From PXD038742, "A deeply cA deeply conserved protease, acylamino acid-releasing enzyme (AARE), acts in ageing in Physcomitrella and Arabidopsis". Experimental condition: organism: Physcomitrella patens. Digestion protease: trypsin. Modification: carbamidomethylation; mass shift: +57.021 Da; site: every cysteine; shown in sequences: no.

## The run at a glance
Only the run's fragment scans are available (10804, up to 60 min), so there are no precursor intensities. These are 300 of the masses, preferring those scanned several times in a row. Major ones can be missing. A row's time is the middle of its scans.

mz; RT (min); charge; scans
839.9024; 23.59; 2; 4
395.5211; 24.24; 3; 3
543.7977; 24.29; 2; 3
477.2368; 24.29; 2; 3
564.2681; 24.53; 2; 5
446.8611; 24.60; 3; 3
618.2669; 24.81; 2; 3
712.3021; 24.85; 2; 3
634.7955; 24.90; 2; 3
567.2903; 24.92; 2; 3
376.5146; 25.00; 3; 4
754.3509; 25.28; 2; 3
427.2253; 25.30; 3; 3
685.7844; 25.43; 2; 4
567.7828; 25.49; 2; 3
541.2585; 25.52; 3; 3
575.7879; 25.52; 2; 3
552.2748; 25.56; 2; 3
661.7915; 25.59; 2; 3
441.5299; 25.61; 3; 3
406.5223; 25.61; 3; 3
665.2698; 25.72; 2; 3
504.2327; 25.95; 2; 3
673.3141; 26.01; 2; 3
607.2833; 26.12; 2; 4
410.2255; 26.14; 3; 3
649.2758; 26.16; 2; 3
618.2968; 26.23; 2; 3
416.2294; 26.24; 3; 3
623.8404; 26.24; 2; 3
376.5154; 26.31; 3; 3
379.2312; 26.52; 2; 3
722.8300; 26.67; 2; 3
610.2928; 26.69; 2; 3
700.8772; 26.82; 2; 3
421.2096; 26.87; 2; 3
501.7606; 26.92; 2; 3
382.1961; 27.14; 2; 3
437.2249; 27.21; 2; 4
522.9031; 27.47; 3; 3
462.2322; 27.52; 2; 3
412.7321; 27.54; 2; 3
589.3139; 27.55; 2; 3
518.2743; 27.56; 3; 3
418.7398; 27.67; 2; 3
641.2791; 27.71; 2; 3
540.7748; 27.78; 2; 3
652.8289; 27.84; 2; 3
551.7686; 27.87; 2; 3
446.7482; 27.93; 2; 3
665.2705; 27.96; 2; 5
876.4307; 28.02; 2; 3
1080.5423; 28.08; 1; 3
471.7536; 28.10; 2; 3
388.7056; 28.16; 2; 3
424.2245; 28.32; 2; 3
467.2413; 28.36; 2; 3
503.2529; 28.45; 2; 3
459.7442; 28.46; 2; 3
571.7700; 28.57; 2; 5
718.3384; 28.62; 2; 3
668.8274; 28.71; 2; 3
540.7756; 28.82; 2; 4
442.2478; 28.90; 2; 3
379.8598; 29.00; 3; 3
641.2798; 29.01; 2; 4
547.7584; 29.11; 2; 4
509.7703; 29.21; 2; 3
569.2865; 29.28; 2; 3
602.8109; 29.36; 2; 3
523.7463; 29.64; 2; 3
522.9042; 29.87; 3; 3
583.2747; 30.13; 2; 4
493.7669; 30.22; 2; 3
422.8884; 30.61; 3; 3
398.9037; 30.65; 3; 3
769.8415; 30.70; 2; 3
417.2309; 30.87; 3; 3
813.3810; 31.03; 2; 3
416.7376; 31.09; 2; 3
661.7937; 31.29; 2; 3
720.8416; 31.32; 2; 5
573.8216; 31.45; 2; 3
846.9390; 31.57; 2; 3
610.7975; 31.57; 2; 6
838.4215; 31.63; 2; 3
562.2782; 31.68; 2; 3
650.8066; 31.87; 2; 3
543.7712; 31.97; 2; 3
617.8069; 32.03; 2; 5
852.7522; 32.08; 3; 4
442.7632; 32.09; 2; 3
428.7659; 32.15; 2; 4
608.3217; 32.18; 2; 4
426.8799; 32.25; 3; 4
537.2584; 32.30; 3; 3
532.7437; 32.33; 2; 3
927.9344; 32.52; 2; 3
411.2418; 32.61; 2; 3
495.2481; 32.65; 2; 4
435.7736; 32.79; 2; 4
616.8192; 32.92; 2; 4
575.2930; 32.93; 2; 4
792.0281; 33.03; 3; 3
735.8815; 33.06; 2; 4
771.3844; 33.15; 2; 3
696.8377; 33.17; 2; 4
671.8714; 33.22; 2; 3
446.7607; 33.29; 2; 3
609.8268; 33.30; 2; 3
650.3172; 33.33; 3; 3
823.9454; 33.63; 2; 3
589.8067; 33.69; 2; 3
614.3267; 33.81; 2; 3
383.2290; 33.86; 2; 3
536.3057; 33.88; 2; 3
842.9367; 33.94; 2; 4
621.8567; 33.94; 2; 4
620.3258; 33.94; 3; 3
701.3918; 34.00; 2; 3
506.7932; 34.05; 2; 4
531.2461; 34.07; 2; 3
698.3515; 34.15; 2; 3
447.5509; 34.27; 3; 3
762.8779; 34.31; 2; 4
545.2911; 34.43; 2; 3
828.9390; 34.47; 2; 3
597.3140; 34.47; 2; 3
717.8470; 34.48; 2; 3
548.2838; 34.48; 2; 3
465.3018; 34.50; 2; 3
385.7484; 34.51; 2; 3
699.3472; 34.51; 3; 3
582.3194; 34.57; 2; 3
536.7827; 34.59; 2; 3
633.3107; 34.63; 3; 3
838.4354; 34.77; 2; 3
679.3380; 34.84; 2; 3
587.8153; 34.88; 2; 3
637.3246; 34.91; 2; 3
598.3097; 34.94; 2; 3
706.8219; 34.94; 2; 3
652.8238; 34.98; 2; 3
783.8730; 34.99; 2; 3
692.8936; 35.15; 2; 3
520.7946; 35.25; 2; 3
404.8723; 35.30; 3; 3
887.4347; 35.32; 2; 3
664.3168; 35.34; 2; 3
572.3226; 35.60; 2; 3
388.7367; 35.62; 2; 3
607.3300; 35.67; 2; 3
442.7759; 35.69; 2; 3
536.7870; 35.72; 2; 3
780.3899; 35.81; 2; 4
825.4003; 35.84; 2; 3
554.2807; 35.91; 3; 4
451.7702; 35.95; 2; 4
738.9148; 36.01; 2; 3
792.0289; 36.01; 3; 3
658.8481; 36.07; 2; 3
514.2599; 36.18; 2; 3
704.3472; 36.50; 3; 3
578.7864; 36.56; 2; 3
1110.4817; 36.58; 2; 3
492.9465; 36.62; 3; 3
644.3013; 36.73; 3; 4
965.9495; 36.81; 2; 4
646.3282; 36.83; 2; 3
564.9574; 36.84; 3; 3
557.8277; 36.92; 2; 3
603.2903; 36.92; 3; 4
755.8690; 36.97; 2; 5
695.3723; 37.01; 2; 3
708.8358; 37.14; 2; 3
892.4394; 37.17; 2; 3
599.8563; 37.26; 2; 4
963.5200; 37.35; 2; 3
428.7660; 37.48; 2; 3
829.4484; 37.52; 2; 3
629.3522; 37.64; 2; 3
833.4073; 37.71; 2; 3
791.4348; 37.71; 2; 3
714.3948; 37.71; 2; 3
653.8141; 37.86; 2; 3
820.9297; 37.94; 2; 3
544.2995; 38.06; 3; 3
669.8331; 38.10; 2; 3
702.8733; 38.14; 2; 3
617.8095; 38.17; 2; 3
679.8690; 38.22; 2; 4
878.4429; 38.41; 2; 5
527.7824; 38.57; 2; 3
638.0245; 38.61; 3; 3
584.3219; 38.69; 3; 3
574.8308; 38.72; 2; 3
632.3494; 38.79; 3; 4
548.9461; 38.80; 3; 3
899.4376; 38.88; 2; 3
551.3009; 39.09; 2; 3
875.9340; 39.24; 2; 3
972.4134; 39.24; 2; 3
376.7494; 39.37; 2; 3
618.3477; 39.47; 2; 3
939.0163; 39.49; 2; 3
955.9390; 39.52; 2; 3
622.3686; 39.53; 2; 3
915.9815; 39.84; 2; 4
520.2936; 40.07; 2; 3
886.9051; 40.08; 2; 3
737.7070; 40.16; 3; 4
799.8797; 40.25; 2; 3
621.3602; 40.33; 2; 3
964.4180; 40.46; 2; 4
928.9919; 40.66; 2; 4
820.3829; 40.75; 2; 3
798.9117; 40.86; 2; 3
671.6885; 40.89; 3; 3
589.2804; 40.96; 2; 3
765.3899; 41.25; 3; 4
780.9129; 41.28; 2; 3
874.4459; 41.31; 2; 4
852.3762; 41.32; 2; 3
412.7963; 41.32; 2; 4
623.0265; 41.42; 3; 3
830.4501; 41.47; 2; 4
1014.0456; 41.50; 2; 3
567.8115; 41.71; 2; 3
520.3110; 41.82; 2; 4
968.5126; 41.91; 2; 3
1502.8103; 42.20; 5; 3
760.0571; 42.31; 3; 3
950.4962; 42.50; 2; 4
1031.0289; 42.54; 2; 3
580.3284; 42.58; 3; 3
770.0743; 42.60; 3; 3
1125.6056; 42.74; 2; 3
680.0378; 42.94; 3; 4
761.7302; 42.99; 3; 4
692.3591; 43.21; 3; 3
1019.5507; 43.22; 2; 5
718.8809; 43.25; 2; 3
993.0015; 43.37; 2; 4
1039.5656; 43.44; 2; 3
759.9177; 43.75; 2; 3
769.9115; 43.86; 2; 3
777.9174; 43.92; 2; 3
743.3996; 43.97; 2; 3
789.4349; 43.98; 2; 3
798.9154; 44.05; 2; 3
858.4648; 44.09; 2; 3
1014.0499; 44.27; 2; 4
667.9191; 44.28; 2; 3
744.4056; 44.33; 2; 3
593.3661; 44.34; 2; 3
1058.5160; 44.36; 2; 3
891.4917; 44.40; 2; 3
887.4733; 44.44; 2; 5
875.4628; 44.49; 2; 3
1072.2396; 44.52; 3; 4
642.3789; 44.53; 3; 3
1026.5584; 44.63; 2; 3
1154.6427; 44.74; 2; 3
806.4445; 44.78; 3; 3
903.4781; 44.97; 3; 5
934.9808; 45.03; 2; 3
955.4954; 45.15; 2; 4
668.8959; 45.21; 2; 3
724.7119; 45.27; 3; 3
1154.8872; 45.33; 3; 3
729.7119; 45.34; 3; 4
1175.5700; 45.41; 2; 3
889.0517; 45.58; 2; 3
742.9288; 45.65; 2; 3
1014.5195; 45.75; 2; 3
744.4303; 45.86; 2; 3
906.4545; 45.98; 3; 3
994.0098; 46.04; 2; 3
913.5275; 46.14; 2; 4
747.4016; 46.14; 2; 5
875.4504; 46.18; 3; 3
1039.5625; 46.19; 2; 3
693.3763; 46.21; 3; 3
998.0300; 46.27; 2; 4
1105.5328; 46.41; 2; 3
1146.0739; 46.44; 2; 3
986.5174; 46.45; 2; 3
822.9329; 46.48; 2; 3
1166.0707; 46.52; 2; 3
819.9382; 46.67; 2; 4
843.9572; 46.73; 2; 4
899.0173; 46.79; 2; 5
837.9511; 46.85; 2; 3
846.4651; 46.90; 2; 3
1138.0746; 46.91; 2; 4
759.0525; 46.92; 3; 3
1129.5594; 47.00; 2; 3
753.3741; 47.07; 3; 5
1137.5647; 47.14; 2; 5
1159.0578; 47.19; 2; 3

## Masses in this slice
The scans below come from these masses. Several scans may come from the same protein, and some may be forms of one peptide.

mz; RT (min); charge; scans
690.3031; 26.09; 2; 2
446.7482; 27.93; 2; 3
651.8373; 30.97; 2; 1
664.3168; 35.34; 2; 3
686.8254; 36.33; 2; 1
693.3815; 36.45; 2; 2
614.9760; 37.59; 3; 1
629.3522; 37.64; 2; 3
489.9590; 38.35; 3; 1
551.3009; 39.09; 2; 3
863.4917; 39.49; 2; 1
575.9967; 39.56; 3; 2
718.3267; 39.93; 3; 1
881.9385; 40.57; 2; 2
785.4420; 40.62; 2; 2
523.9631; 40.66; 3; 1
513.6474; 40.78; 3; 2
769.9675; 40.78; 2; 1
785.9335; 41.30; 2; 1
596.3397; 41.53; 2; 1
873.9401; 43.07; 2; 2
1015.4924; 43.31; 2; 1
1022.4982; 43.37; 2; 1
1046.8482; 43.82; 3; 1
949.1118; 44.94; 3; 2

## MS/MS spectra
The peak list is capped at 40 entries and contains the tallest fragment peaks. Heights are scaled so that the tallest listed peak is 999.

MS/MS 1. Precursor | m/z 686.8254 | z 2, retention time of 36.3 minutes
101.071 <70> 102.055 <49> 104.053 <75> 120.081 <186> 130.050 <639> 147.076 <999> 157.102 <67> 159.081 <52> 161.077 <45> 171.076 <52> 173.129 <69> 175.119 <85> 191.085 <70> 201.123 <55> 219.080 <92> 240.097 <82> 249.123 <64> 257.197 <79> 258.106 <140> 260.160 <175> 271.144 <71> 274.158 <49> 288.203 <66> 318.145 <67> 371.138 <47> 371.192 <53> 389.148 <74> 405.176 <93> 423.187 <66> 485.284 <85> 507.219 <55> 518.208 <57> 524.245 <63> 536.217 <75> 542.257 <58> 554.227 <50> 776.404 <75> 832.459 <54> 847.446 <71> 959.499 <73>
Fragment ions: y1 = 147.076, y2 = 260.160, b2 = 219.080, b5 = 554.227, y1-NH3 = 130.050, b4-H2O = 389.148, b5-H2O = 536.217, a2 = 191.085, int(SI-CO) = 173.129, int(SI) = 201.123, int(TF) = 249.123, int(SSTF) = 423.187, immonium Q = 101.071, immonium M = 104.053, immonium F = 120.081
Best hit: MSSTFIGNSTSIQ
Reliability: 0.80
From: Tubulin beta chain (Tub4, A9SJR1, Physcomitrium patens), if the peptide is right

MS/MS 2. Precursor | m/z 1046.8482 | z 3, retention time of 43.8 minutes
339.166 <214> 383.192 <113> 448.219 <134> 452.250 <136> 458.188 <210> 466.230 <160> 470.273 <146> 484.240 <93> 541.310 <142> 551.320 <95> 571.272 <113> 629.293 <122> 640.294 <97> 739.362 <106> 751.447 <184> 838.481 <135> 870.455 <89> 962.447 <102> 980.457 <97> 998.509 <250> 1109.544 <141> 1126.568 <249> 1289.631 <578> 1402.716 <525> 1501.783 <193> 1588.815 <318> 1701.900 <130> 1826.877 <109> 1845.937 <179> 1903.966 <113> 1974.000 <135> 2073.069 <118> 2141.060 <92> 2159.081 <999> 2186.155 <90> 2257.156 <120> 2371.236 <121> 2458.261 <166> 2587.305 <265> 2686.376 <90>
Fragment ions: y4 = 470.273, y5 = 541.310, y7 = 751.447, y8 = 838.481, y9 = 998.509, y10 = 1126.568, y11 = 1289.631, y12 = 1402.716, y13 = 1501.783, y14 = 1588.815, y15 = 1701.900, y17 = 1903.966, y20 = 2159.081, b9 = 980.457, y10-NH3 = 1109.544, b4-H2O = 383.192, b5-H2O = 484.240, b9-H2O = 962.447, int(PSASD) = 458.188, int(PSASDL) = 571.272
Best hit: EGLTTYSEVPSASDLSVLYQCSPIAHVSK
Reliability: 0.90
From: Prolyl endopeptidase (LOC112289886, A0A2K1JRJ6, Physcomitrium patens)

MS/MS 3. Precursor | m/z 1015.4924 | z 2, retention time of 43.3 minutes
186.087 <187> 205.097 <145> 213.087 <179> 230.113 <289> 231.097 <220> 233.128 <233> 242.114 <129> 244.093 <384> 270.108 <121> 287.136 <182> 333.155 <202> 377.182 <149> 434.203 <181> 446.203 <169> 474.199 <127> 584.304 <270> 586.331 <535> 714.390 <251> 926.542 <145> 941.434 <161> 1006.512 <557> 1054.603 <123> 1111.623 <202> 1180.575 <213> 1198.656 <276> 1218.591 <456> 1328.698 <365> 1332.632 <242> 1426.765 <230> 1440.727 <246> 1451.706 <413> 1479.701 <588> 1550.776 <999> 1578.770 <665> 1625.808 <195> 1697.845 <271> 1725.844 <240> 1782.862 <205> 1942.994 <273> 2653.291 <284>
Fragment ions: y10 = 1180.575, y12 = 1440.727, y14 = 1625.808, b3 = 242.114, b9 = 1006.512, b11 = 1218.591, b12 = 1332.632, b13 = 1479.701, b14 = 1578.770, b15 = 1725.844, b16 = 1782.862, y2-H2O = 230.113, y2-NH3 = 231.097, y3-H2O = 287.136, y4-H2O = 434.203, y13-H2O = 1550.776, a13 = 1451.706, a15 = 1697.845, int(GQ) = 186.087, int(FG) = 205.097, int(PD) = 213.087, int(FGQ) = 333.155, int(PYGQ) = 446.203, int(PDNF) = 474.199
Best hit: SGPYGQIFRPDNFVFGQT
Reliability: 0.99
From: a variant or close relative of Tubulin beta chain (Tub4, A9SJR1, Physcomitrium patens)

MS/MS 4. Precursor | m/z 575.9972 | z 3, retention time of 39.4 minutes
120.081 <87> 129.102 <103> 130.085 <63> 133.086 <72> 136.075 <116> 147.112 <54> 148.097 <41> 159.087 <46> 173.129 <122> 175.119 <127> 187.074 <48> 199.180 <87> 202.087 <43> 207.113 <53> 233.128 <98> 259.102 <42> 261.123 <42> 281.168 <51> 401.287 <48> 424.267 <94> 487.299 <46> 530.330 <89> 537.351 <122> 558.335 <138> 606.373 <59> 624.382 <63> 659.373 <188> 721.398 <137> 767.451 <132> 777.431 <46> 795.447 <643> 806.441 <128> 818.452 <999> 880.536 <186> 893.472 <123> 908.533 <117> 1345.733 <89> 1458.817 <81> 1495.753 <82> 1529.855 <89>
Fragment ions: y1 = 175.119, y4 = 487.299, y5 = 558.335, y6 = 721.398, y7 = 818.452, b4 = 424.267, b5 = 537.351, b6 = 624.382, b8 = 795.447, b9 = 908.533, b2-NH3^2+ = 120.081, b6-H2O = 606.373, b8-H2O = 777.431, a8 = 767.451, a9 = 880.536, int(PY-CO) = 233.128, int(SNG) = 259.102, int(PY) = 261.123, immonium Y = 136.075
Best hit: RVPAISNGLPYAQALR
Reliability: 0.99
From: Prolyl endopeptidase (LOC112289886, A0A2K1JRJ6, Physcomitrium patens)
Looks chimeric with: EGASFEEILR, 2+, precursor 575.79. Ions: y3 = 401.287, y4 = 530.330, y5 = 659.373, y6 = 806.441, y7 = 893.472

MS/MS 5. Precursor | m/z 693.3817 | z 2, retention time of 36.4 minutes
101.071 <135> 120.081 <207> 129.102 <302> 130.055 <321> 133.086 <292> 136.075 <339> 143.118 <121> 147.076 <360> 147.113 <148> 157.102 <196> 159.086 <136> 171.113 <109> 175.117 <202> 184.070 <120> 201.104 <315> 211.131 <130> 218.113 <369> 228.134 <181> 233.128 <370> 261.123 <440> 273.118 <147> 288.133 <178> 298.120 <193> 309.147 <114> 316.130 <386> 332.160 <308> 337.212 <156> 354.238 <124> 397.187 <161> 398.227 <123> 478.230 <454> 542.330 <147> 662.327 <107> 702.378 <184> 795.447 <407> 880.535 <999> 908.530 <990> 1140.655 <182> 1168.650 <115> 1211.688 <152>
Relative to scan 4, the neutral mass is about 340.22 Da lighter. Recurring here: scan 4's b8 and b9. Moved by the same mass: that scan's y4 to 147.076 (y1 here), y5 to 218.113 (y2 here), y7 to 478.230 (y4 here).
Fragment ions: y1 = 147.076, y2 = 218.113, y4 = 478.230, b8 = 795.447, b8^2+ = 398.227, b9 = 908.530, b11 = 1168.650, a9 = 880.535, a11 = 1140.655, int(PYA) = 332.160, immonium Q = 101.071, immonium Y = 136.075
Best hit: RVPAISNGLPYAQ
Reliability: 0.75
From: Prolyl endopeptidase (LOC112289886, A0A2K1JRJ6, Physcomitrium patens), if the peptide is right

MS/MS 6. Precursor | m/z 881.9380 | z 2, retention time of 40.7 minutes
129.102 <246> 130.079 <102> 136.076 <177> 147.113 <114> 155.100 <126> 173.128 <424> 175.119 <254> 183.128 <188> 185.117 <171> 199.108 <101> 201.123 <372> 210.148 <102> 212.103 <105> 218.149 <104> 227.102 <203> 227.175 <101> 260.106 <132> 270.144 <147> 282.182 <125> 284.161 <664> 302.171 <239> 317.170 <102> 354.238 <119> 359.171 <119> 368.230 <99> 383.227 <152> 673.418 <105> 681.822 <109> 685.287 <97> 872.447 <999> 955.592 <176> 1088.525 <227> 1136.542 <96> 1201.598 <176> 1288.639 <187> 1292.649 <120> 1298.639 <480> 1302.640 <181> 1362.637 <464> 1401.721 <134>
Fragment ions: y1 = 147.113, y2 = 218.149, y9 = 1136.542, y11 = 1362.637, y11^2+ = 681.822, b2 = 201.123, b3 = 302.171, y1-H2O = 129.102, y11-CH4SO = 1298.639, b3-H2O = 284.161, b4-H2O = 383.227, a2 = 173.128
Best hit: SLTVPELTQQM(+15.99)WDAK
Reliability: 0.85
From: a variant or close relative of Tubulin beta chain (Tub4, A9SJR1, Physcomitrium patens)

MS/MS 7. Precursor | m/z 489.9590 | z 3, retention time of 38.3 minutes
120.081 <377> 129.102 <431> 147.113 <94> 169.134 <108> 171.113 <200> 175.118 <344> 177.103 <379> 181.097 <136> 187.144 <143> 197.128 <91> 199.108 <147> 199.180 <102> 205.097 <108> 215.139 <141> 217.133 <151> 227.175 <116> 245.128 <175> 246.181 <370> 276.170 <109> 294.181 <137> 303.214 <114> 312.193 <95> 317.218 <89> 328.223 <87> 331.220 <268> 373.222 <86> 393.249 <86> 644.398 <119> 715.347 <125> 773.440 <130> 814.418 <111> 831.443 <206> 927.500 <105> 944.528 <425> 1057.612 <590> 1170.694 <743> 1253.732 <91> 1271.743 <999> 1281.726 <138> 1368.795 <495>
Fragment ions: y1 = 175.118, y2 = 331.220, y7 = 831.443, y8 = 944.528, y9 = 1057.612, y10 = 1170.694, y11 = 1271.743, y12 = 1368.795, b2 = 197.128, y6-NH3 = 715.347, y7-NH3 = 814.418, y8-NH3 = 927.500, y11-H2O = 1253.732, b4-H2O = 393.249, a2 = 169.134, int(PT-CO) = 171.113, int(PT-H2O) = 181.097, int(TL-CO) = 187.144, int(PT) = 199.108, int(LI-CO) = 199.180, int(TL) = 215.139, int(LI) = 227.175, int(PTL-H2O) = 294.181, int(PTL) = 312.193, int(TLI) = 328.223
Best hit: VPTLIIVGTQDRR
Reliability: 0.99
From: Prolyl endopeptidase (LOC112289886, A0A2K1JRJ6, Physcomitrium patens)

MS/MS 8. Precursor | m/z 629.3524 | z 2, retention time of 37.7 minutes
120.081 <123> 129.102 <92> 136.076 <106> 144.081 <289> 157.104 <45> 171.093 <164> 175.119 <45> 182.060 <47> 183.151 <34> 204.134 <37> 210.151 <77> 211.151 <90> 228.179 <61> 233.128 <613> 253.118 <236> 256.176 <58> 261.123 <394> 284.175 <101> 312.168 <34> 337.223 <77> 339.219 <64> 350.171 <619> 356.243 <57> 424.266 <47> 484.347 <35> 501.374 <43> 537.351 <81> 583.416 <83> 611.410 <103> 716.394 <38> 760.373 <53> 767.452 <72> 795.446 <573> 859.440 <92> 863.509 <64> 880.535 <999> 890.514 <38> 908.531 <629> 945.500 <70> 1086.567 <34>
Compared with scan 4, this peptide measures about 468.28 Da lighter. Recurring here: that scan's b4, b5, b8 and b9. Moved by the same mass: that scan's y6 to 253.118 (y2 here), y7 to 350.171 (y3 here).
Fragment ions: y2 = 253.118, y3 = 350.171, b2 = 256.176, b4 = 424.266, b5 = 537.351, b8 = 795.446, b9 = 908.531, b9-H2O = 890.514, a2 = 228.179, a8 = 767.452, a9 = 880.535, immonium Y = 136.076
Best hit: RVPAISNGLPYA
Reliability: 0.99
From: Prolyl endopeptidase (LOC112289886, A0A2K1JRJ6, Physcomitrium patens)

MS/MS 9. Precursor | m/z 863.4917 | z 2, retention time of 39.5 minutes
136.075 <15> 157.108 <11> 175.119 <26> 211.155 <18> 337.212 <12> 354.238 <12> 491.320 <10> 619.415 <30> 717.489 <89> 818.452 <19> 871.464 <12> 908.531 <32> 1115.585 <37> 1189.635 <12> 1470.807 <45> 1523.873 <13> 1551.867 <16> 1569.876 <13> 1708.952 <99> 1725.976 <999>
Same neutral mass as scan 4, in a different charge state and at about the same time. Recurring here: scan 4's b9, y1 and y7.
Fragment ions: y1 = 175.119, y7 = 818.452, y11 = 1189.635, y14 = 1470.807, y15 = 1569.876, b9 = 908.531, b15 = 1551.867, y1-H2O = 157.108, a15 = 1523.873, parent = 1725.976, immonium Y = 136.075
Best hit: RVPAISNGLPYAQALR
Reliability: 0.90
From: Prolyl endopeptidase (LOC112289886, A0A2K1JRJ6, Physcomitrium patens)

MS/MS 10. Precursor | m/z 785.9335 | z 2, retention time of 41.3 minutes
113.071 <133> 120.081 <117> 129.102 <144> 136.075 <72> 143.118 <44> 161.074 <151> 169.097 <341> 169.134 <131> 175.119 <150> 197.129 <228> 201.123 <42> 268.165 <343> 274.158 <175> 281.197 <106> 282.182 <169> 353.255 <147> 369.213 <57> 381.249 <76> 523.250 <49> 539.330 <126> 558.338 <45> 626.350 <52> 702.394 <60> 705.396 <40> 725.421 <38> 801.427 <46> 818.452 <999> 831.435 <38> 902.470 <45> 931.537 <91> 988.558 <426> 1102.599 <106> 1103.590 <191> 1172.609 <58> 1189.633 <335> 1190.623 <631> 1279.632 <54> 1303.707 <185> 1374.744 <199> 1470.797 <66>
Against scan 4, this peptide measures about 155.12 Da lighter. Shared peaks include scan 4's y1, y5 and y7.
Fragment ions: y1 = 175.119, y5 = 558.338, y7 = 818.452, y8 = 931.537, y9 = 988.558, y10 = 1103.590, y11 = 1190.623, y12 = 1303.707, y13 = 1374.744, b2 = 197.129, b3 = 268.165, b4 = 381.249, y7-NH3 = 801.427, y11-H2O = 1172.609, a2 = 169.134, a4 = 353.255, int(PA) = 169.097, int(IS) = 201.123, int(PAI) = 282.182, int(PAIS) = 369.213, immonium Y = 136.075
Best hit: VPAISN(+0.98)GLPYAQALR
Reliability: 0.99
From: Prolyl endopeptidase (LOC112289886, A0A2K1JRJ6, Physcomitrium patens)

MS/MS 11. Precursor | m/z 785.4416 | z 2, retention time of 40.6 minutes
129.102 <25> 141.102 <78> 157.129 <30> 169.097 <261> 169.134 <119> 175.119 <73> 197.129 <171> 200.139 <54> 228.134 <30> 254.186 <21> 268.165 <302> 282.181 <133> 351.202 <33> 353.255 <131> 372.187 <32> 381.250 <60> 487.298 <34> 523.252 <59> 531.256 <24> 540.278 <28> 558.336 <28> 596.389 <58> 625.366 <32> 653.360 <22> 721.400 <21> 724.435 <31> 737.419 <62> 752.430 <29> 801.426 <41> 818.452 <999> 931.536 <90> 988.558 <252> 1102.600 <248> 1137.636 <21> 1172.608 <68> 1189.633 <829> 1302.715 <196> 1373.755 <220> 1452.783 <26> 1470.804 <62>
Relative to scan 10, the neutral mass is about 0.98 Da lighter. The peaks in common include scan 10's b2, b3, b4, y1, y5, y7, y8 and y9. Shifted by that mass: that scan's y10 to 1102.600, y11 to 1189.633, y12 to 1302.715, y13 to 1373.755.
Fragment ions: y1 = 175.119, y4 = 487.298, y5 = 558.336, y6 = 721.400, y7 = 818.452, y8 = 931.536, y9 = 988.558, y10 = 1102.600, y11 = 1189.633, y12 = 1302.715, y13 = 1373.755, y14 = 1470.804, b2 = 197.129, b3 = 268.165, b4 = 381.250, b8 = 752.430, y7-NH3 = 801.426, y11-NH3 = 1172.608, y14-H2O = 1452.783, a2 = 169.134, a4 = 353.255, a8 = 724.435, int(PA-CO) = 141.102, int(PA) = 169.097, int(PAI) = 282.181, int(ISNG) = 372.187, int(PYAQA) = 531.256, int(PAISNG) = 540.278
Best hit: VPAISNGLPYAQALR
Reliability: 0.99
From: Prolyl endopeptidase (LOC112289886, A0A2K1JRJ6, Physcomitrium patens)

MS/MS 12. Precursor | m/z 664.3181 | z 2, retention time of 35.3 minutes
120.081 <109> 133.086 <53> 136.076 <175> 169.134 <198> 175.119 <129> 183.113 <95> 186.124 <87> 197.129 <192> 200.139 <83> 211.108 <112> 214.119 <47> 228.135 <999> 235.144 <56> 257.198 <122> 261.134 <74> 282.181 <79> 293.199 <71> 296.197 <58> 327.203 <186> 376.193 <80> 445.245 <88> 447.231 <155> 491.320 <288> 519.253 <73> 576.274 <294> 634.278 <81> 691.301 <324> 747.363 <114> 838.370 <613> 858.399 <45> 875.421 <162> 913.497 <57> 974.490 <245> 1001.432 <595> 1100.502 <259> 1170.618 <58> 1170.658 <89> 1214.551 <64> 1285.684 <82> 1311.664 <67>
Fragment ions: y1 = 175.119, y4 = 376.193, y5 = 447.231, y6 = 576.274, y7 = 691.301, y8 = 838.370, y9 = 1001.432, y10 = 1100.502, y11 = 1214.551, b2 = 228.135, b3 = 327.203, b2-NH3 = 211.108, a2 = 200.139, int(NV-CO) = 186.124, int(NV) = 214.119, immonium F = 120.081, immonium Y = 136.076
Best hit: INVYFDEASGGR
Reliability: 0.99
From: Tubulin beta chain (Tub4, A9SJR1, Physcomitrium patens)
Looks chimeric with: GVPVVQLDESAGR, 2+, precursor 663.85. Ions: y5 = 519.253, y6 = 634.278, y7 = 747.363, y8 = 875.421, y9 = 974.490, y11 = 1170.618

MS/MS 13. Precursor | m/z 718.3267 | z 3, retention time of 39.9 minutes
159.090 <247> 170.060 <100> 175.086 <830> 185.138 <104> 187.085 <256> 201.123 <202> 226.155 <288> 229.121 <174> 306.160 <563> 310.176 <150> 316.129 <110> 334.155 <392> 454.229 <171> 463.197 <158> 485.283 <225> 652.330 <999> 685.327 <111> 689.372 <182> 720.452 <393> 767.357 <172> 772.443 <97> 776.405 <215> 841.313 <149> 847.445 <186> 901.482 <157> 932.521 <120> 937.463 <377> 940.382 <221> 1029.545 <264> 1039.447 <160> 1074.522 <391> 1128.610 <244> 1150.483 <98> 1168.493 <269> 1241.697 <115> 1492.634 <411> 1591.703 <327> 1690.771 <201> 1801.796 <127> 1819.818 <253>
Fragment ions: y2 = 310.176, y4 = 454.229, y6 = 652.330, y7 = 767.357, y9 = 937.463, y10 = 1074.522, y13 = 1492.634, y14 = 1591.703, y15 = 1690.771, y16 = 1819.818, b2 = 334.155, b3 = 463.197, y16-H2O = 1801.796, a2 = 306.160, int(WE) = 316.129, immonium W = 159.090
Best hit: FWEVVCEEHGIDPTGSYK
Reliability: 0.99
From: Tubulin beta chain (Tub4, A9SJR1, Physcomitrium patens)

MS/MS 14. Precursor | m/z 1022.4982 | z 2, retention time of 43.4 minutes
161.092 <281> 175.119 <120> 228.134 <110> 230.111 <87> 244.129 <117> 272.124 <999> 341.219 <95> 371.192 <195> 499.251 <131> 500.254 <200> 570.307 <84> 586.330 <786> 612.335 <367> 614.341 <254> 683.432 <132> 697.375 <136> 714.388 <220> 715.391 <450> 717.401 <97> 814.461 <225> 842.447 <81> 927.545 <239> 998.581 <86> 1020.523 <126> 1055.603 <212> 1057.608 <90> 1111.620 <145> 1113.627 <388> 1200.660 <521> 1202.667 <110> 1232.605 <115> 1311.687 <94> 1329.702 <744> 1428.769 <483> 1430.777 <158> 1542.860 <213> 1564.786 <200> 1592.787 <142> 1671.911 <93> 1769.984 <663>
Fragment ions: b9 = 1020.523, b11 = 1232.605, b14 = 1592.787, y2-H2O = 230.111, a3 = 228.134, a14 = 1564.786
Best hit: TGPYGQIFRPDNFVFGQT
Reliability: 0.60
From: Tubulin beta chain (Tub4, A9SJR1, Physcomitrium patens), if the peptide is right

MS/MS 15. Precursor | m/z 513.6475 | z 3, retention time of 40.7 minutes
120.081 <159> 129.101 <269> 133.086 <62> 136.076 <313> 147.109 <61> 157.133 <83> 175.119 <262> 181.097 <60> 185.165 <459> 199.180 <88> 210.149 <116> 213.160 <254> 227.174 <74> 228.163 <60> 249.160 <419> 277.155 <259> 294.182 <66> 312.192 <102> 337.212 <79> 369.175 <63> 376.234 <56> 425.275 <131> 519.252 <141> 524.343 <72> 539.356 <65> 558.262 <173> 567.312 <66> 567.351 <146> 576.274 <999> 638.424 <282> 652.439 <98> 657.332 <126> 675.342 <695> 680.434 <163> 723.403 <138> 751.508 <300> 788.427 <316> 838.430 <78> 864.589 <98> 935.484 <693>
Fragment ions: y1 = 175.119, y4 = 519.252, y5 = 576.274, y6 = 675.342, y7 = 788.427, b6 = 638.424, b7 = 751.508, b8 = 864.589, y5-H2O = 558.262, y6-H2O = 657.332, int(LI-CO) = 199.180, int(LI) = 227.174, int(PTL-H2O) = 294.182, int(PTL) = 312.192, int(PTLI) = 425.275
Best hit: VKVPTLIIVGTQDR
Reliability: 0.90
From: Prolyl endopeptidase (LOC112289886, A0A2K1JRJ6, Physcomitrium patens)
Looks chimeric with: IVIYIPDGVYKEK, 3+, precursor 512.96. Ions: b2 = 213.160, y4 = 567.312, y6 = 723.403, y7 = 838.430, y8 = 935.484

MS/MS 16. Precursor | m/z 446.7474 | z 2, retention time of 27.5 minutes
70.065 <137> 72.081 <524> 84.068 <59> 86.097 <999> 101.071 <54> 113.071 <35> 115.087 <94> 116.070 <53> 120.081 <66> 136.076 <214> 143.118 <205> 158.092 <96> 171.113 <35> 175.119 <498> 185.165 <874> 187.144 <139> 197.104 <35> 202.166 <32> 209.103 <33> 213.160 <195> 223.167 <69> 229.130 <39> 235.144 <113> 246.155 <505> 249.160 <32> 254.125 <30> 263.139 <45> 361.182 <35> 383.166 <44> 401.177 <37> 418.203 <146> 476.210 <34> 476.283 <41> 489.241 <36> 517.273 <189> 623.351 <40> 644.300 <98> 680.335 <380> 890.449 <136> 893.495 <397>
Fragment ions: y1 = 175.119, y3 = 418.203, y4 = 517.273, y5 = 680.335, b2 = 213.160, y1-NH3 = 158.092, y3-NH3 = 401.177, a2 = 185.165, int(YV-CO) = 235.144, int(YV) = 263.139, immonium V = 72.081, immonium L/I = 86.097, immonium Q = 101.071, immonium Y = 136.076
Best hit: VIYVQDR
Reliability: 0.98
From: Prolyl endopeptidase (LOC112289886, A0A2K1JRJ6, Physcomitrium patens)

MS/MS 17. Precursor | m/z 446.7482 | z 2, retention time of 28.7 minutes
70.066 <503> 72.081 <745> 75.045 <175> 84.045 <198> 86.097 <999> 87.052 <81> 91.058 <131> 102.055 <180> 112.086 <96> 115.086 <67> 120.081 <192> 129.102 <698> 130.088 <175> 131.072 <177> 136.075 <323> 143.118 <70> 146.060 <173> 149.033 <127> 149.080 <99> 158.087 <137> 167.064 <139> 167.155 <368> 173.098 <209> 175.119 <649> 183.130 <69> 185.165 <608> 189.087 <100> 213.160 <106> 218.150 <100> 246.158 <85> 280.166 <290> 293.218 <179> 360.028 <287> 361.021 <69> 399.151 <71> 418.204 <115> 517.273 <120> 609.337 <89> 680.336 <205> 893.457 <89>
The same precursor as scan 16. Shared peaks include scan 16's b2, y1, y3, y4 and y5.
Fragment ions: y1 = 175.119, y3 = 418.204, y4 = 517.273, y5 = 680.336, b2 = 213.160, a2 = 185.165, immonium V = 72.081, immonium Q-NH3 = 84.045, immonium L/I = 86.097, immonium R-NH3 = 112.086, immonium Y = 136.075
Best hit: VIYVQDR
Reliability: 0.90
From: Prolyl endopeptidase (LOC112289886, A0A2K1JRJ6, Physcomitrium patens)

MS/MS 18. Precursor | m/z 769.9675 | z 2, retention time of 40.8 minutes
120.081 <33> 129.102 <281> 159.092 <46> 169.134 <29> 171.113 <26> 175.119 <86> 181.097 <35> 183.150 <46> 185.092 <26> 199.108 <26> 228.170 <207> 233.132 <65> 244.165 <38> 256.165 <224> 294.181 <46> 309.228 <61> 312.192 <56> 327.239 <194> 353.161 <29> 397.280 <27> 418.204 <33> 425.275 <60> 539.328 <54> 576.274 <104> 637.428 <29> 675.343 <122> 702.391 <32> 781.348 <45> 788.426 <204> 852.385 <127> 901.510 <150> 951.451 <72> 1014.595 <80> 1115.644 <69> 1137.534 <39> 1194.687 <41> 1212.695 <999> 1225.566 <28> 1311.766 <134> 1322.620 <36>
Same neutral mass as scan 15, at another charge and at about the same time. Shared peaks include that scan's y1, y5, y6 and y7.
Fragment ions: y1 = 175.119, y3 = 418.204, y5 = 576.274, y6 = 675.343, y7 = 788.426, y8 = 901.510, y9 = 1014.595, y10 = 1115.644, y11 = 1212.695, y12 = 1311.766, b2 = 228.170, b3 = 327.239, y11-H2O = 1194.687, b3-H2O = 309.228, int(PT-CO) = 171.113, int(PT-H2O) = 181.097, int(PT) = 199.108, int(PTL-H2O) = 294.181, int(PTL) = 312.192, int(PTLI) = 425.275, int(PTLIIV) = 637.428
Best hit: VKVPTLIIVGTQDR
Reliability: 0.99
From: Prolyl endopeptidase (LOC112289886, A0A2K1JRJ6, Physcomitrium patens)

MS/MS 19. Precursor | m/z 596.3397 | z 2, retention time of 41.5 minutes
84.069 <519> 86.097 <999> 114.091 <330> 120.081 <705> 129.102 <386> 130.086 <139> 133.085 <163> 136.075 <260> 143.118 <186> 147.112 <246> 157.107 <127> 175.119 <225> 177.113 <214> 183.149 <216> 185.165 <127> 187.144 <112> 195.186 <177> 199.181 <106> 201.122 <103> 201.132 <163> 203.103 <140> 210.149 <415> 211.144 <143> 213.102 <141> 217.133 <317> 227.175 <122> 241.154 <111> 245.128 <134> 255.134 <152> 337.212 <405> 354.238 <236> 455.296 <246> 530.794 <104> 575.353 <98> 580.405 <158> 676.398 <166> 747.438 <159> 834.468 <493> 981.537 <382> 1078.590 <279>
Fragment ions: y1 = 175.119, y5 = 575.353, y6 = 676.398, y7 = 747.438, y8 = 834.468, y9 = 981.537, y10 = 1078.590, b2 = 211.144, y1-H2O = 157.107, y2-NH3 = 245.128, y10-H2O^2+ = 530.794, a2 = 183.149, int(LI-CO) = 199.181, int(SL) = 201.122, int(LI) = 227.175, immonium L/I = 86.097, immonium F = 120.081
Best hit: LPFSATSLISR
Reliability: 0.99
From: BHLH domain-containing protein (LOC112279918, A0A7I4DGH4, Physcomitrium patens)

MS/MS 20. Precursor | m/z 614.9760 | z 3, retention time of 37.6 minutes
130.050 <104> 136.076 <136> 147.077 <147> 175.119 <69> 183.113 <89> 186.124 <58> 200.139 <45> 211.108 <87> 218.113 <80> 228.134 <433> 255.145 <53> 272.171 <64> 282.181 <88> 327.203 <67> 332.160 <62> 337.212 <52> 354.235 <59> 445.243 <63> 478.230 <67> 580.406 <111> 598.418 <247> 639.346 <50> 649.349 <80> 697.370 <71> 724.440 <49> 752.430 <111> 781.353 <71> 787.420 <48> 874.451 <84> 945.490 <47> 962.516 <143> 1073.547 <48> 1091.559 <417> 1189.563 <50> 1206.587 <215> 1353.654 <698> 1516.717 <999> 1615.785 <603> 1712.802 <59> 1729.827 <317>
Against scan 12, this peptide measures about 515.28 Da heavier. Shared peaks include that scan's b2, b3 and y1. Moved by the same mass: scan 12's y5 to 962.516 (y9 here), y6 to 1091.559 (y10 here), y7 to 1206.587 (y11 here), y8 to 1353.654 (y12 here), y9 to 1516.717 (y13 here).
Fragment ions: y1 = 175.119, y2 = 272.171, y3^2+ = 186.124, y9 = 962.516, y10 = 1091.559, y11 = 1206.587, y12 = 1353.654, y13 = 1516.717, y14 = 1615.785, y15 = 1729.827, b2 = 228.134, b3 = 327.203, y2-NH3 = 255.145, y7-NH3 = 787.420, y8-NH3 = 874.451, y9-NH3 = 945.490, y10-H2O = 1073.547, y11-NH3 = 1189.563, y15-NH3 = 1712.802, b2-NH3 = 211.108, a2 = 200.139, immonium Y = 136.076
Best hit: INVYFDEASGGRYVPR
Reliability: 0.99
From: Tubulin beta chain (Tub4, A9SJR1, Physcomitrium patens)

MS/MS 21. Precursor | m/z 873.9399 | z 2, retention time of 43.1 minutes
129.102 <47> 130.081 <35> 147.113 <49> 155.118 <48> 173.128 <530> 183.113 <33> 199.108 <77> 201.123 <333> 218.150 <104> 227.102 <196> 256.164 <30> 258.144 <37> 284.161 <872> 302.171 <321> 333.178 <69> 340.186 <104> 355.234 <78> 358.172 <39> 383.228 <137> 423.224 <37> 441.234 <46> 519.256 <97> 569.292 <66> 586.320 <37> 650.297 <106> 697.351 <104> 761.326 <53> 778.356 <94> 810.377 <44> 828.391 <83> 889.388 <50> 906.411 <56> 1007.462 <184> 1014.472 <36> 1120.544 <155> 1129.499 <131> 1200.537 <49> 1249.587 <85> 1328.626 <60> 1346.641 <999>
Against scan 6, the neutral mass is about 16.00 Da lighter. Shared peaks include that scan's b2, b3, y1 and y2. Shifted by that mass: scan 6's y9 to 1120.544, y11 to 1346.641.
Fragment ions: y1 = 147.113, y2 = 218.150, y3 = 333.178, y4 = 519.256, y5 = 650.297, y6 = 778.356, y7 = 906.411, y8 = 1007.462, y9 = 1120.544, y10 = 1249.587, y11 = 1346.641, b2 = 201.123, b3 = 302.171, y1-H2O = 129.102, y6-NH3 = 761.326, y7-NH3 = 889.388, y11-H2O = 1328.626, b2-H2O = 183.113, b3-H2O = 284.161, b4-H2O = 383.228, a2 = 173.128, int(PE-CO) = 199.108, int(PE) = 227.102, int(PEL) = 340.186, int(TQQ) = 358.172, int(PELT) = 441.234, int(PELTQ) = 569.292, int(PELTQQ) = 697.351
Best hit: SLTVPELTQQMWDAK
Reliability: 0.99
From: a variant or close relative of Tubulin beta chain (Tub4, A9SJR1, Physcomitrium patens)

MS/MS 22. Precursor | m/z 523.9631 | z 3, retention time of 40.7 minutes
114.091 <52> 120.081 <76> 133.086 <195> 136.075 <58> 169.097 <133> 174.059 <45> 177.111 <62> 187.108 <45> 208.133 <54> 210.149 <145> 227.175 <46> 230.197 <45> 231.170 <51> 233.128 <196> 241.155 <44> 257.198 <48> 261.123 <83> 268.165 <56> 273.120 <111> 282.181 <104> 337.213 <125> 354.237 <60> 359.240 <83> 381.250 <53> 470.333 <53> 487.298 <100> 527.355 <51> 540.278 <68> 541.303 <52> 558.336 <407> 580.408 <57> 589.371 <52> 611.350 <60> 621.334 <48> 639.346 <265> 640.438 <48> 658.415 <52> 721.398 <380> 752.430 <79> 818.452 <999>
The same neutral mass as scan 11, at another charge and at about the same time. The peaks in common include that scan's b3, b4, b8, y4, y5, y6 and y7.
Fragment ions: y3 = 359.240, y4 = 487.298, y5 = 558.336, y6 = 721.398, y7 = 818.452, b3 = 268.165, b4 = 381.250, b7 = 639.346, b8 = 752.430, b7-H2O = 621.334, a7 = 611.350, int(PA) = 169.097, int(PY-CO) = 233.128, int(PY) = 261.123, int(PAI) = 282.181, int(PAISNG) = 540.278, immonium Y = 136.075
Best hit: VPAISNGLPYAQALR
Reliability: 0.99
From: Prolyl endopeptidase (LOC112289886, A0A2K1JRJ6, Physcomitrium patens)

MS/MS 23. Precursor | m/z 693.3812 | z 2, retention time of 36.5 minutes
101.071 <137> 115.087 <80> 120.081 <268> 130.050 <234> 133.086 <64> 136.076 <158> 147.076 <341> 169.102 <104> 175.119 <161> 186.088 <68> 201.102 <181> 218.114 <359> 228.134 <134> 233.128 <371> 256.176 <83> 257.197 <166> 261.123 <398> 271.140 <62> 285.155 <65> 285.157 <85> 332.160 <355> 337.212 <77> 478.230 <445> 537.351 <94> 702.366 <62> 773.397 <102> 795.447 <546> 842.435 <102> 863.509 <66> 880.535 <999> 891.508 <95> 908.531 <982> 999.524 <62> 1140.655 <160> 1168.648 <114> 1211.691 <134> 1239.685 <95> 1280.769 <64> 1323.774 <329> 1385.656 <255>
Compared with scan 8, the neutral mass is about 128.06 Da heavier. The peaks in common include that scan's b2, b5, b8 and b9. Shifted by that mass: scan 8's y3 to 478.230 (y4 here).
Fragment ions: y1 = 147.076, y2 = 218.114, y4 = 478.230, b2 = 256.176, b5 = 537.351, b8 = 795.447, b9 = 908.531, b11 = 1168.648, b12 = 1239.685, y1-NH3 = 130.050, b9-NH3 = 891.508, a9 = 880.535, a11 = 1140.655, a12 = 1211.691, int(PY-CO) = 233.128, int(PY) = 261.123, int(NGL) = 285.155, int(PYA) = 332.160, immonium Q = 101.071, immonium Y = 136.076
Best hit: RVPAISNGLPYAQ
Reliability: 0.99
From: Prolyl endopeptidase (LOC112289886, A0A2K1JRJ6, Physcomitrium patens)

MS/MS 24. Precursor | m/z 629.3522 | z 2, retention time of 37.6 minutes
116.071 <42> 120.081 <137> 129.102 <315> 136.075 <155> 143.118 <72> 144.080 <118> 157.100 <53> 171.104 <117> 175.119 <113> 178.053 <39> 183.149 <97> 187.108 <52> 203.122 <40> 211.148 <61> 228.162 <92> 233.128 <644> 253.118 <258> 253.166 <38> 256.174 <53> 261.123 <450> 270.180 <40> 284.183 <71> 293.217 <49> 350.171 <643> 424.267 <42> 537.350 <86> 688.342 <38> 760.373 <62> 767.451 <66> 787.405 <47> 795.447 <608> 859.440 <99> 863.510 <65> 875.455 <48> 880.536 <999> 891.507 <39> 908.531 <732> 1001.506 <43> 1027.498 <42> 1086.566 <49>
Same precursor as scan 8 and at about the same time. Shared peaks include that scan's b2, b4, b5, b8, b9, y2 and y3.
Fragment ions: y2 = 253.118, y3 = 350.171, b2 = 256.174, b4 = 424.267, b5 = 537.350, b8 = 795.447, b9 = 908.531, b9-NH3 = 891.507, a8 = 767.451, a9 = 880.536, immonium Y = 136.075
Best hit: RVPAISNGLPYA
Reliability: 0.99
From: Prolyl endopeptidase (LOC112289886, A0A2K1JRJ6, Physcomitrium patens)

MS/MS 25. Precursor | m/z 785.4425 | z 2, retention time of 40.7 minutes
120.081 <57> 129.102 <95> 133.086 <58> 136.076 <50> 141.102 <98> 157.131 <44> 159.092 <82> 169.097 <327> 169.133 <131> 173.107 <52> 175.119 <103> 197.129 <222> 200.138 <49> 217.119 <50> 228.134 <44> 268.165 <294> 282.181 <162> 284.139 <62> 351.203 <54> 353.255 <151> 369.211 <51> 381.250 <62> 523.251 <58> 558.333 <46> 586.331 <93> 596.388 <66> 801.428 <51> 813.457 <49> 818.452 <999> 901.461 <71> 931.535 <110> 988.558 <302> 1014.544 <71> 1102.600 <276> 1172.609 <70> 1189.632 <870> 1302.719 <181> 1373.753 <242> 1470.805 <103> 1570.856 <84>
The same precursor as scan 11 and at about the same time. Shared peaks include scan 11's y7, y8, y9, y10, y11, y12, y13 and y14.
Fragment ions: y1 = 175.119, y5 = 558.333, y7 = 818.452, y8 = 931.535, y9 = 988.558, y10 = 1102.600, y11 = 1189.632, y12 = 1302.719, y13 = 1373.753, y14 = 1470.805, b2 = 197.129, b3 = 268.165, b4 = 381.250, y7-NH3 = 801.428, y11-NH3 = 1172.609, a2 = 169.133, a4 = 353.255, int(PA-CO) = 141.102, int(PA) = 169.097, int(PAI) = 282.181, int(PAIS) = 369.211, immonium Y = 136.076
Best hit: VPAISNGLPYAQALR
Reliability: 0.99
From: Prolyl endopeptidase (LOC112289886, A0A2K1JRJ6, Physcomitrium patens)

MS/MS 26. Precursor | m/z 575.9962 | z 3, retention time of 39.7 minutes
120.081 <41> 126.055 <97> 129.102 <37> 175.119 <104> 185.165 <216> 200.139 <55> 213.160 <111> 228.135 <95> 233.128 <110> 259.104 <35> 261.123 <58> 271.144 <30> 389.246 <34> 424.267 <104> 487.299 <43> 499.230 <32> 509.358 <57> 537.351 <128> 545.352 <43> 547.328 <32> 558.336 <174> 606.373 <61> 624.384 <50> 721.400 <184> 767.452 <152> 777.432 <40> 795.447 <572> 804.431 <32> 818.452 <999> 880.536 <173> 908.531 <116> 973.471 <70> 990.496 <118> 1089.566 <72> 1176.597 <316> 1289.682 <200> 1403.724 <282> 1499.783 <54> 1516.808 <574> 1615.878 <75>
The same neutral mass as scan 9, in a different charge state and at about the same time. Shared peaks include that scan's b9, y1 and y7.
Fragment ions: y1 = 175.119, y4 = 487.299, y5 = 558.336, y6 = 721.400, y7 = 818.452, b4 = 424.267, b5 = 537.351, b6 = 624.384, b8 = 795.447, b9 = 908.531, b2-NH3^2+ = 120.081, b6-H2O = 606.373, b8-H2O = 777.432, a5 = 509.358, a8 = 767.452, a9 = 880.536, int(PY-CO) = 233.128, int(SNG) = 259.104, int(PY) = 261.123
Best hit: RVPAISNGLPYAQALR
Reliability: 0.99
From: Prolyl endopeptidase (LOC112289886, A0A2K1JRJ6, Physcomitrium patens)

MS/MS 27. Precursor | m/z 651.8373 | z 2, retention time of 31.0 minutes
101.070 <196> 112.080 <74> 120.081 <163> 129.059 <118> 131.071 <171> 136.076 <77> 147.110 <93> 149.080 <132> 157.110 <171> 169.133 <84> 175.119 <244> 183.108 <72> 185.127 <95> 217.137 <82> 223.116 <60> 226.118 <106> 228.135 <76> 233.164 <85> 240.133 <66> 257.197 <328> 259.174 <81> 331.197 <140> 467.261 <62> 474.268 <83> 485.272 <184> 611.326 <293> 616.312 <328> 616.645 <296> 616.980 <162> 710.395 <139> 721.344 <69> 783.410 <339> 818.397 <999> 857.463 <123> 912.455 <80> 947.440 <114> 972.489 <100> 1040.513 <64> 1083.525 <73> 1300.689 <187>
Fragment ions: y1 = 175.119, y6 = 721.344, y7 = 818.397, y8 = 947.440, b2 = 228.135, b4 = 485.272, y1-H2O = 157.110, b4-H2O = 467.261, immonium F = 120.081
Best hit: LNKEPPNMGFR
Reliability: 0.90
From: OBG-type G domain-containing protein (LOC112294795, A9RSR8, Physcomitrium patens)

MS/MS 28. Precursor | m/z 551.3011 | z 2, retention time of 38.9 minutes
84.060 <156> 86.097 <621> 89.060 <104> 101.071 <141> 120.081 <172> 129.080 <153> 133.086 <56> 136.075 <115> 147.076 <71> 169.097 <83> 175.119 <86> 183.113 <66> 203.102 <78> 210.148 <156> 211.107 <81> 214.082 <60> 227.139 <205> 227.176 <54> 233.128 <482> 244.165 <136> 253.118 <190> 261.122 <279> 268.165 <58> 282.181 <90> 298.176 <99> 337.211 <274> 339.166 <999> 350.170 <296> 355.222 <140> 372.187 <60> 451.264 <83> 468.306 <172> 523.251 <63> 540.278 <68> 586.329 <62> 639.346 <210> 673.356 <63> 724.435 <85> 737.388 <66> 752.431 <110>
Compared with scan 24, the neutral mass is about 156.10 Da lighter. The peaks in common include that scan's y2 and y3. Shifted by that mass: that scan's b4 to 268.165 (b3 here), b8 to 639.346 (b7 here), b9 to 752.431 (b8 here).
Fragment ions: y2 = 253.118, y3 = 350.170, b3 = 268.165, b7 = 639.346, b8 = 752.431, a8 = 724.435, int(PAI) = 282.181, int(ISNG) = 372.187, int(PAISNG) = 540.278, immonium L/I = 86.097, immonium Y = 136.075
Best hit: VPAISNGLPYA
Reliability: 0.75
From: Prolyl endopeptidase (LOC112289886, A0A2K1JRJ6, Physcomitrium patens), if the peptide is right

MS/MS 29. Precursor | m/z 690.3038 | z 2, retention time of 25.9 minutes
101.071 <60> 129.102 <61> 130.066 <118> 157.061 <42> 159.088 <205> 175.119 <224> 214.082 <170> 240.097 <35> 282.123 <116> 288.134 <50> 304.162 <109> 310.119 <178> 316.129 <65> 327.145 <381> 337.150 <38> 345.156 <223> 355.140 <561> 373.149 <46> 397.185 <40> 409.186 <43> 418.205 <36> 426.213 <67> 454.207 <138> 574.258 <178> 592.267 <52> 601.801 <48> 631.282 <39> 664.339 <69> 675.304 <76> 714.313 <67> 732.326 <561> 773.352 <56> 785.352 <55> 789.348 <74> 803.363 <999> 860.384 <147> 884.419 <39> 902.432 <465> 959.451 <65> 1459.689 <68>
Fragment ions: -
Best hit: not identified

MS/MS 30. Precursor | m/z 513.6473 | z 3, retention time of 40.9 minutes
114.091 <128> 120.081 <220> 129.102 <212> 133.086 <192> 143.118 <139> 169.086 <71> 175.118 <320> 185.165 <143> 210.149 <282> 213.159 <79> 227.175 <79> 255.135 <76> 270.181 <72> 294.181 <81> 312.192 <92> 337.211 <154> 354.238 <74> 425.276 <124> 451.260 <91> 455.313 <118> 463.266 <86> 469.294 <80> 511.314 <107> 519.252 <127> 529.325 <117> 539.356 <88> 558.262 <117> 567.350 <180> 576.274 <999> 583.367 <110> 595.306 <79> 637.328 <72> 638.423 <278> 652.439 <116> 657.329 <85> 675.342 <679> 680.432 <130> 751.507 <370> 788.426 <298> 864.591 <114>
The same neutral mass as scan 18, at another charge and at about the same time. Shared peaks include that scan's y1, y5, y6 and y7.
Fragment ions: y1 = 175.118, y4 = 519.252, y5 = 576.274, y6 = 675.342, y7 = 788.426, y8^2+ = 451.260, b6 = 638.423, b7 = 751.507, b8 = 864.591, y5-H2O = 558.262, y6-H2O = 657.329, int(IV-CO) = 185.165, int(IV) = 213.159, int(LI) = 227.175, int(IVG) = 270.181, int(PTL-H2O) = 294.181, int(PTL) = 312.192, int(PTLI) = 425.276
Best hit: VKVPTLIIVGTQDR
Reliability: 0.90
From: Prolyl endopeptidase (LOC112289886, A0A2K1JRJ6, Physcomitrium patens)

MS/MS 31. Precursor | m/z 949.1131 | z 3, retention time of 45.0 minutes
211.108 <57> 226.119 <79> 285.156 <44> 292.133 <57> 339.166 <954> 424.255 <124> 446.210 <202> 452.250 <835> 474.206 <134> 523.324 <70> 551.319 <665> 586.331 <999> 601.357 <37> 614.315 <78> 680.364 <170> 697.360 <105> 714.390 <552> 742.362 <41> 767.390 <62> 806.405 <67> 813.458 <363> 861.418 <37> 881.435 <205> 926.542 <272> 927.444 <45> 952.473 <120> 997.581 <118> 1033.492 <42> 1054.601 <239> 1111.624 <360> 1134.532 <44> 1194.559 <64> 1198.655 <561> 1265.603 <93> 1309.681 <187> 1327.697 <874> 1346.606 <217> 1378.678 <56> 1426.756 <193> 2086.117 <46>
Fragment ions: y7 = 861.418, y9 = 1134.532, y11 = 1346.606, b7 = 742.362, b9 = 927.444
Best hit: SPVCNLAANVGTSDIPDWSYFEAFGK
Reliability: 0.60
From: Prolyl endopeptidase (LOC112289886, A0A2K1JRJ6, Physcomitrium patens), if the peptide is right

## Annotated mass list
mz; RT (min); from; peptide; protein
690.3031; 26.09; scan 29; no label; -
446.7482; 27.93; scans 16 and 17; VIYVQDR; Prolyl endopeptidase (A0A2K1JRJ6)
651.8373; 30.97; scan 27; LNKEPPNMGFR; OBG-type G domain-containing protein (A9RSR8)
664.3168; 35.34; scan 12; INVYFDEASGGR; Tub4
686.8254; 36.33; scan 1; MSSTFIGNSTSIQ (uncertain); Tub4, if the peptide is right
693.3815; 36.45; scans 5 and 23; RVPAISNGLPYAQ; Prolyl endopeptidase (A0A2K1JRJ6)
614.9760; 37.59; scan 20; INVYFDEASGGRYVPR; Tub4
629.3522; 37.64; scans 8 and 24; RVPAISNGLPYA; Prolyl endopeptidase (A0A2K1JRJ6)
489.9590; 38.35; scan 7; VPTLIIVGTQDRR; Prolyl endopeptidase (A0A2K1JRJ6)
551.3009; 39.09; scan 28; VPAISNGLPYA (uncertain); Prolyl endopeptidase (A0A2K1JRJ6), if the peptide is right
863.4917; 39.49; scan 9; RVPAISNGLPYAQALR; Prolyl endopeptidase (A0A2K1JRJ6)
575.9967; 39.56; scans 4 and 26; RVPAISNGLPYAQALR; Prolyl endopeptidase (A0A2K1JRJ6)
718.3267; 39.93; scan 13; FWEVVCEEHGIDPTGSYK; Tub4
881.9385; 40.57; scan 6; SLTVPELTQQM(+15.99)WDAK; a variant or close relative of Tub4
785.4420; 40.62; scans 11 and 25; VPAISNGLPYAQALR; Prolyl endopeptidase (A0A2K1JRJ6)
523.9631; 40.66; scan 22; VPAISNGLPYAQALR; Prolyl endopeptidase (A0A2K1JRJ6)
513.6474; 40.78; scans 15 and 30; VKVPTLIIVGTQDR; Prolyl endopeptidase (A0A2K1JRJ6)
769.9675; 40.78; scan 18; VKVPTLIIVGTQDR; Prolyl endopeptidase (A0A2K1JRJ6)
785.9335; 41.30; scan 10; VPAISN(+0.98)GLPYAQALR; Prolyl endopeptidase (A0A2K1JRJ6)
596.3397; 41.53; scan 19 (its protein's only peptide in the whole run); LPFSATSLISR; BHLH domain-containing protein (A0A7I4DGH4) (rests on one peptide)
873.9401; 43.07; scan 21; SLTVPELTQQMWDAK; a variant or close relative of Tub4
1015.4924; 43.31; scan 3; SGPYGQIFRPDNFVFGQT; a variant or close relative of Tub4
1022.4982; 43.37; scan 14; TGPYGQIFRPDNFVFGQT (uncertain); Tub4, if the peptide is right
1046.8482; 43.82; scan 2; EGLTTYSEVPSASDLSVLYQCSPIAHVSK; Prolyl endopeptidase (A0A2K1JRJ6)
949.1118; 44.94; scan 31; SPVCNLAANVGTSDIPDWSYFEAFGK (uncertain); Prolyl endopeptidase (A0A2K1JRJ6), if the peptide is right

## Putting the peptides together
- Scans 2, 4, 7, 8, 9, 10, 11, 15, 16, 17, 18, 22, 23, 24, 25, 26 and 30: 8 peptides of Prolyl endopeptidase (LOC112289886, A0A2K1JRJ6, Physcomitrium patens). These scans cover residues 687-745 and 753-759 of its 783 residues. Scans 5, 28 and 31 may belong here too.
- Scans 3, 6, 12, 13, 20 and 21: 5 peptides of Tubulin beta chain (Tub4, A9SJR1, Physcomitrium patens) or of its close relatives. Scans 1 and 14 may belong here too.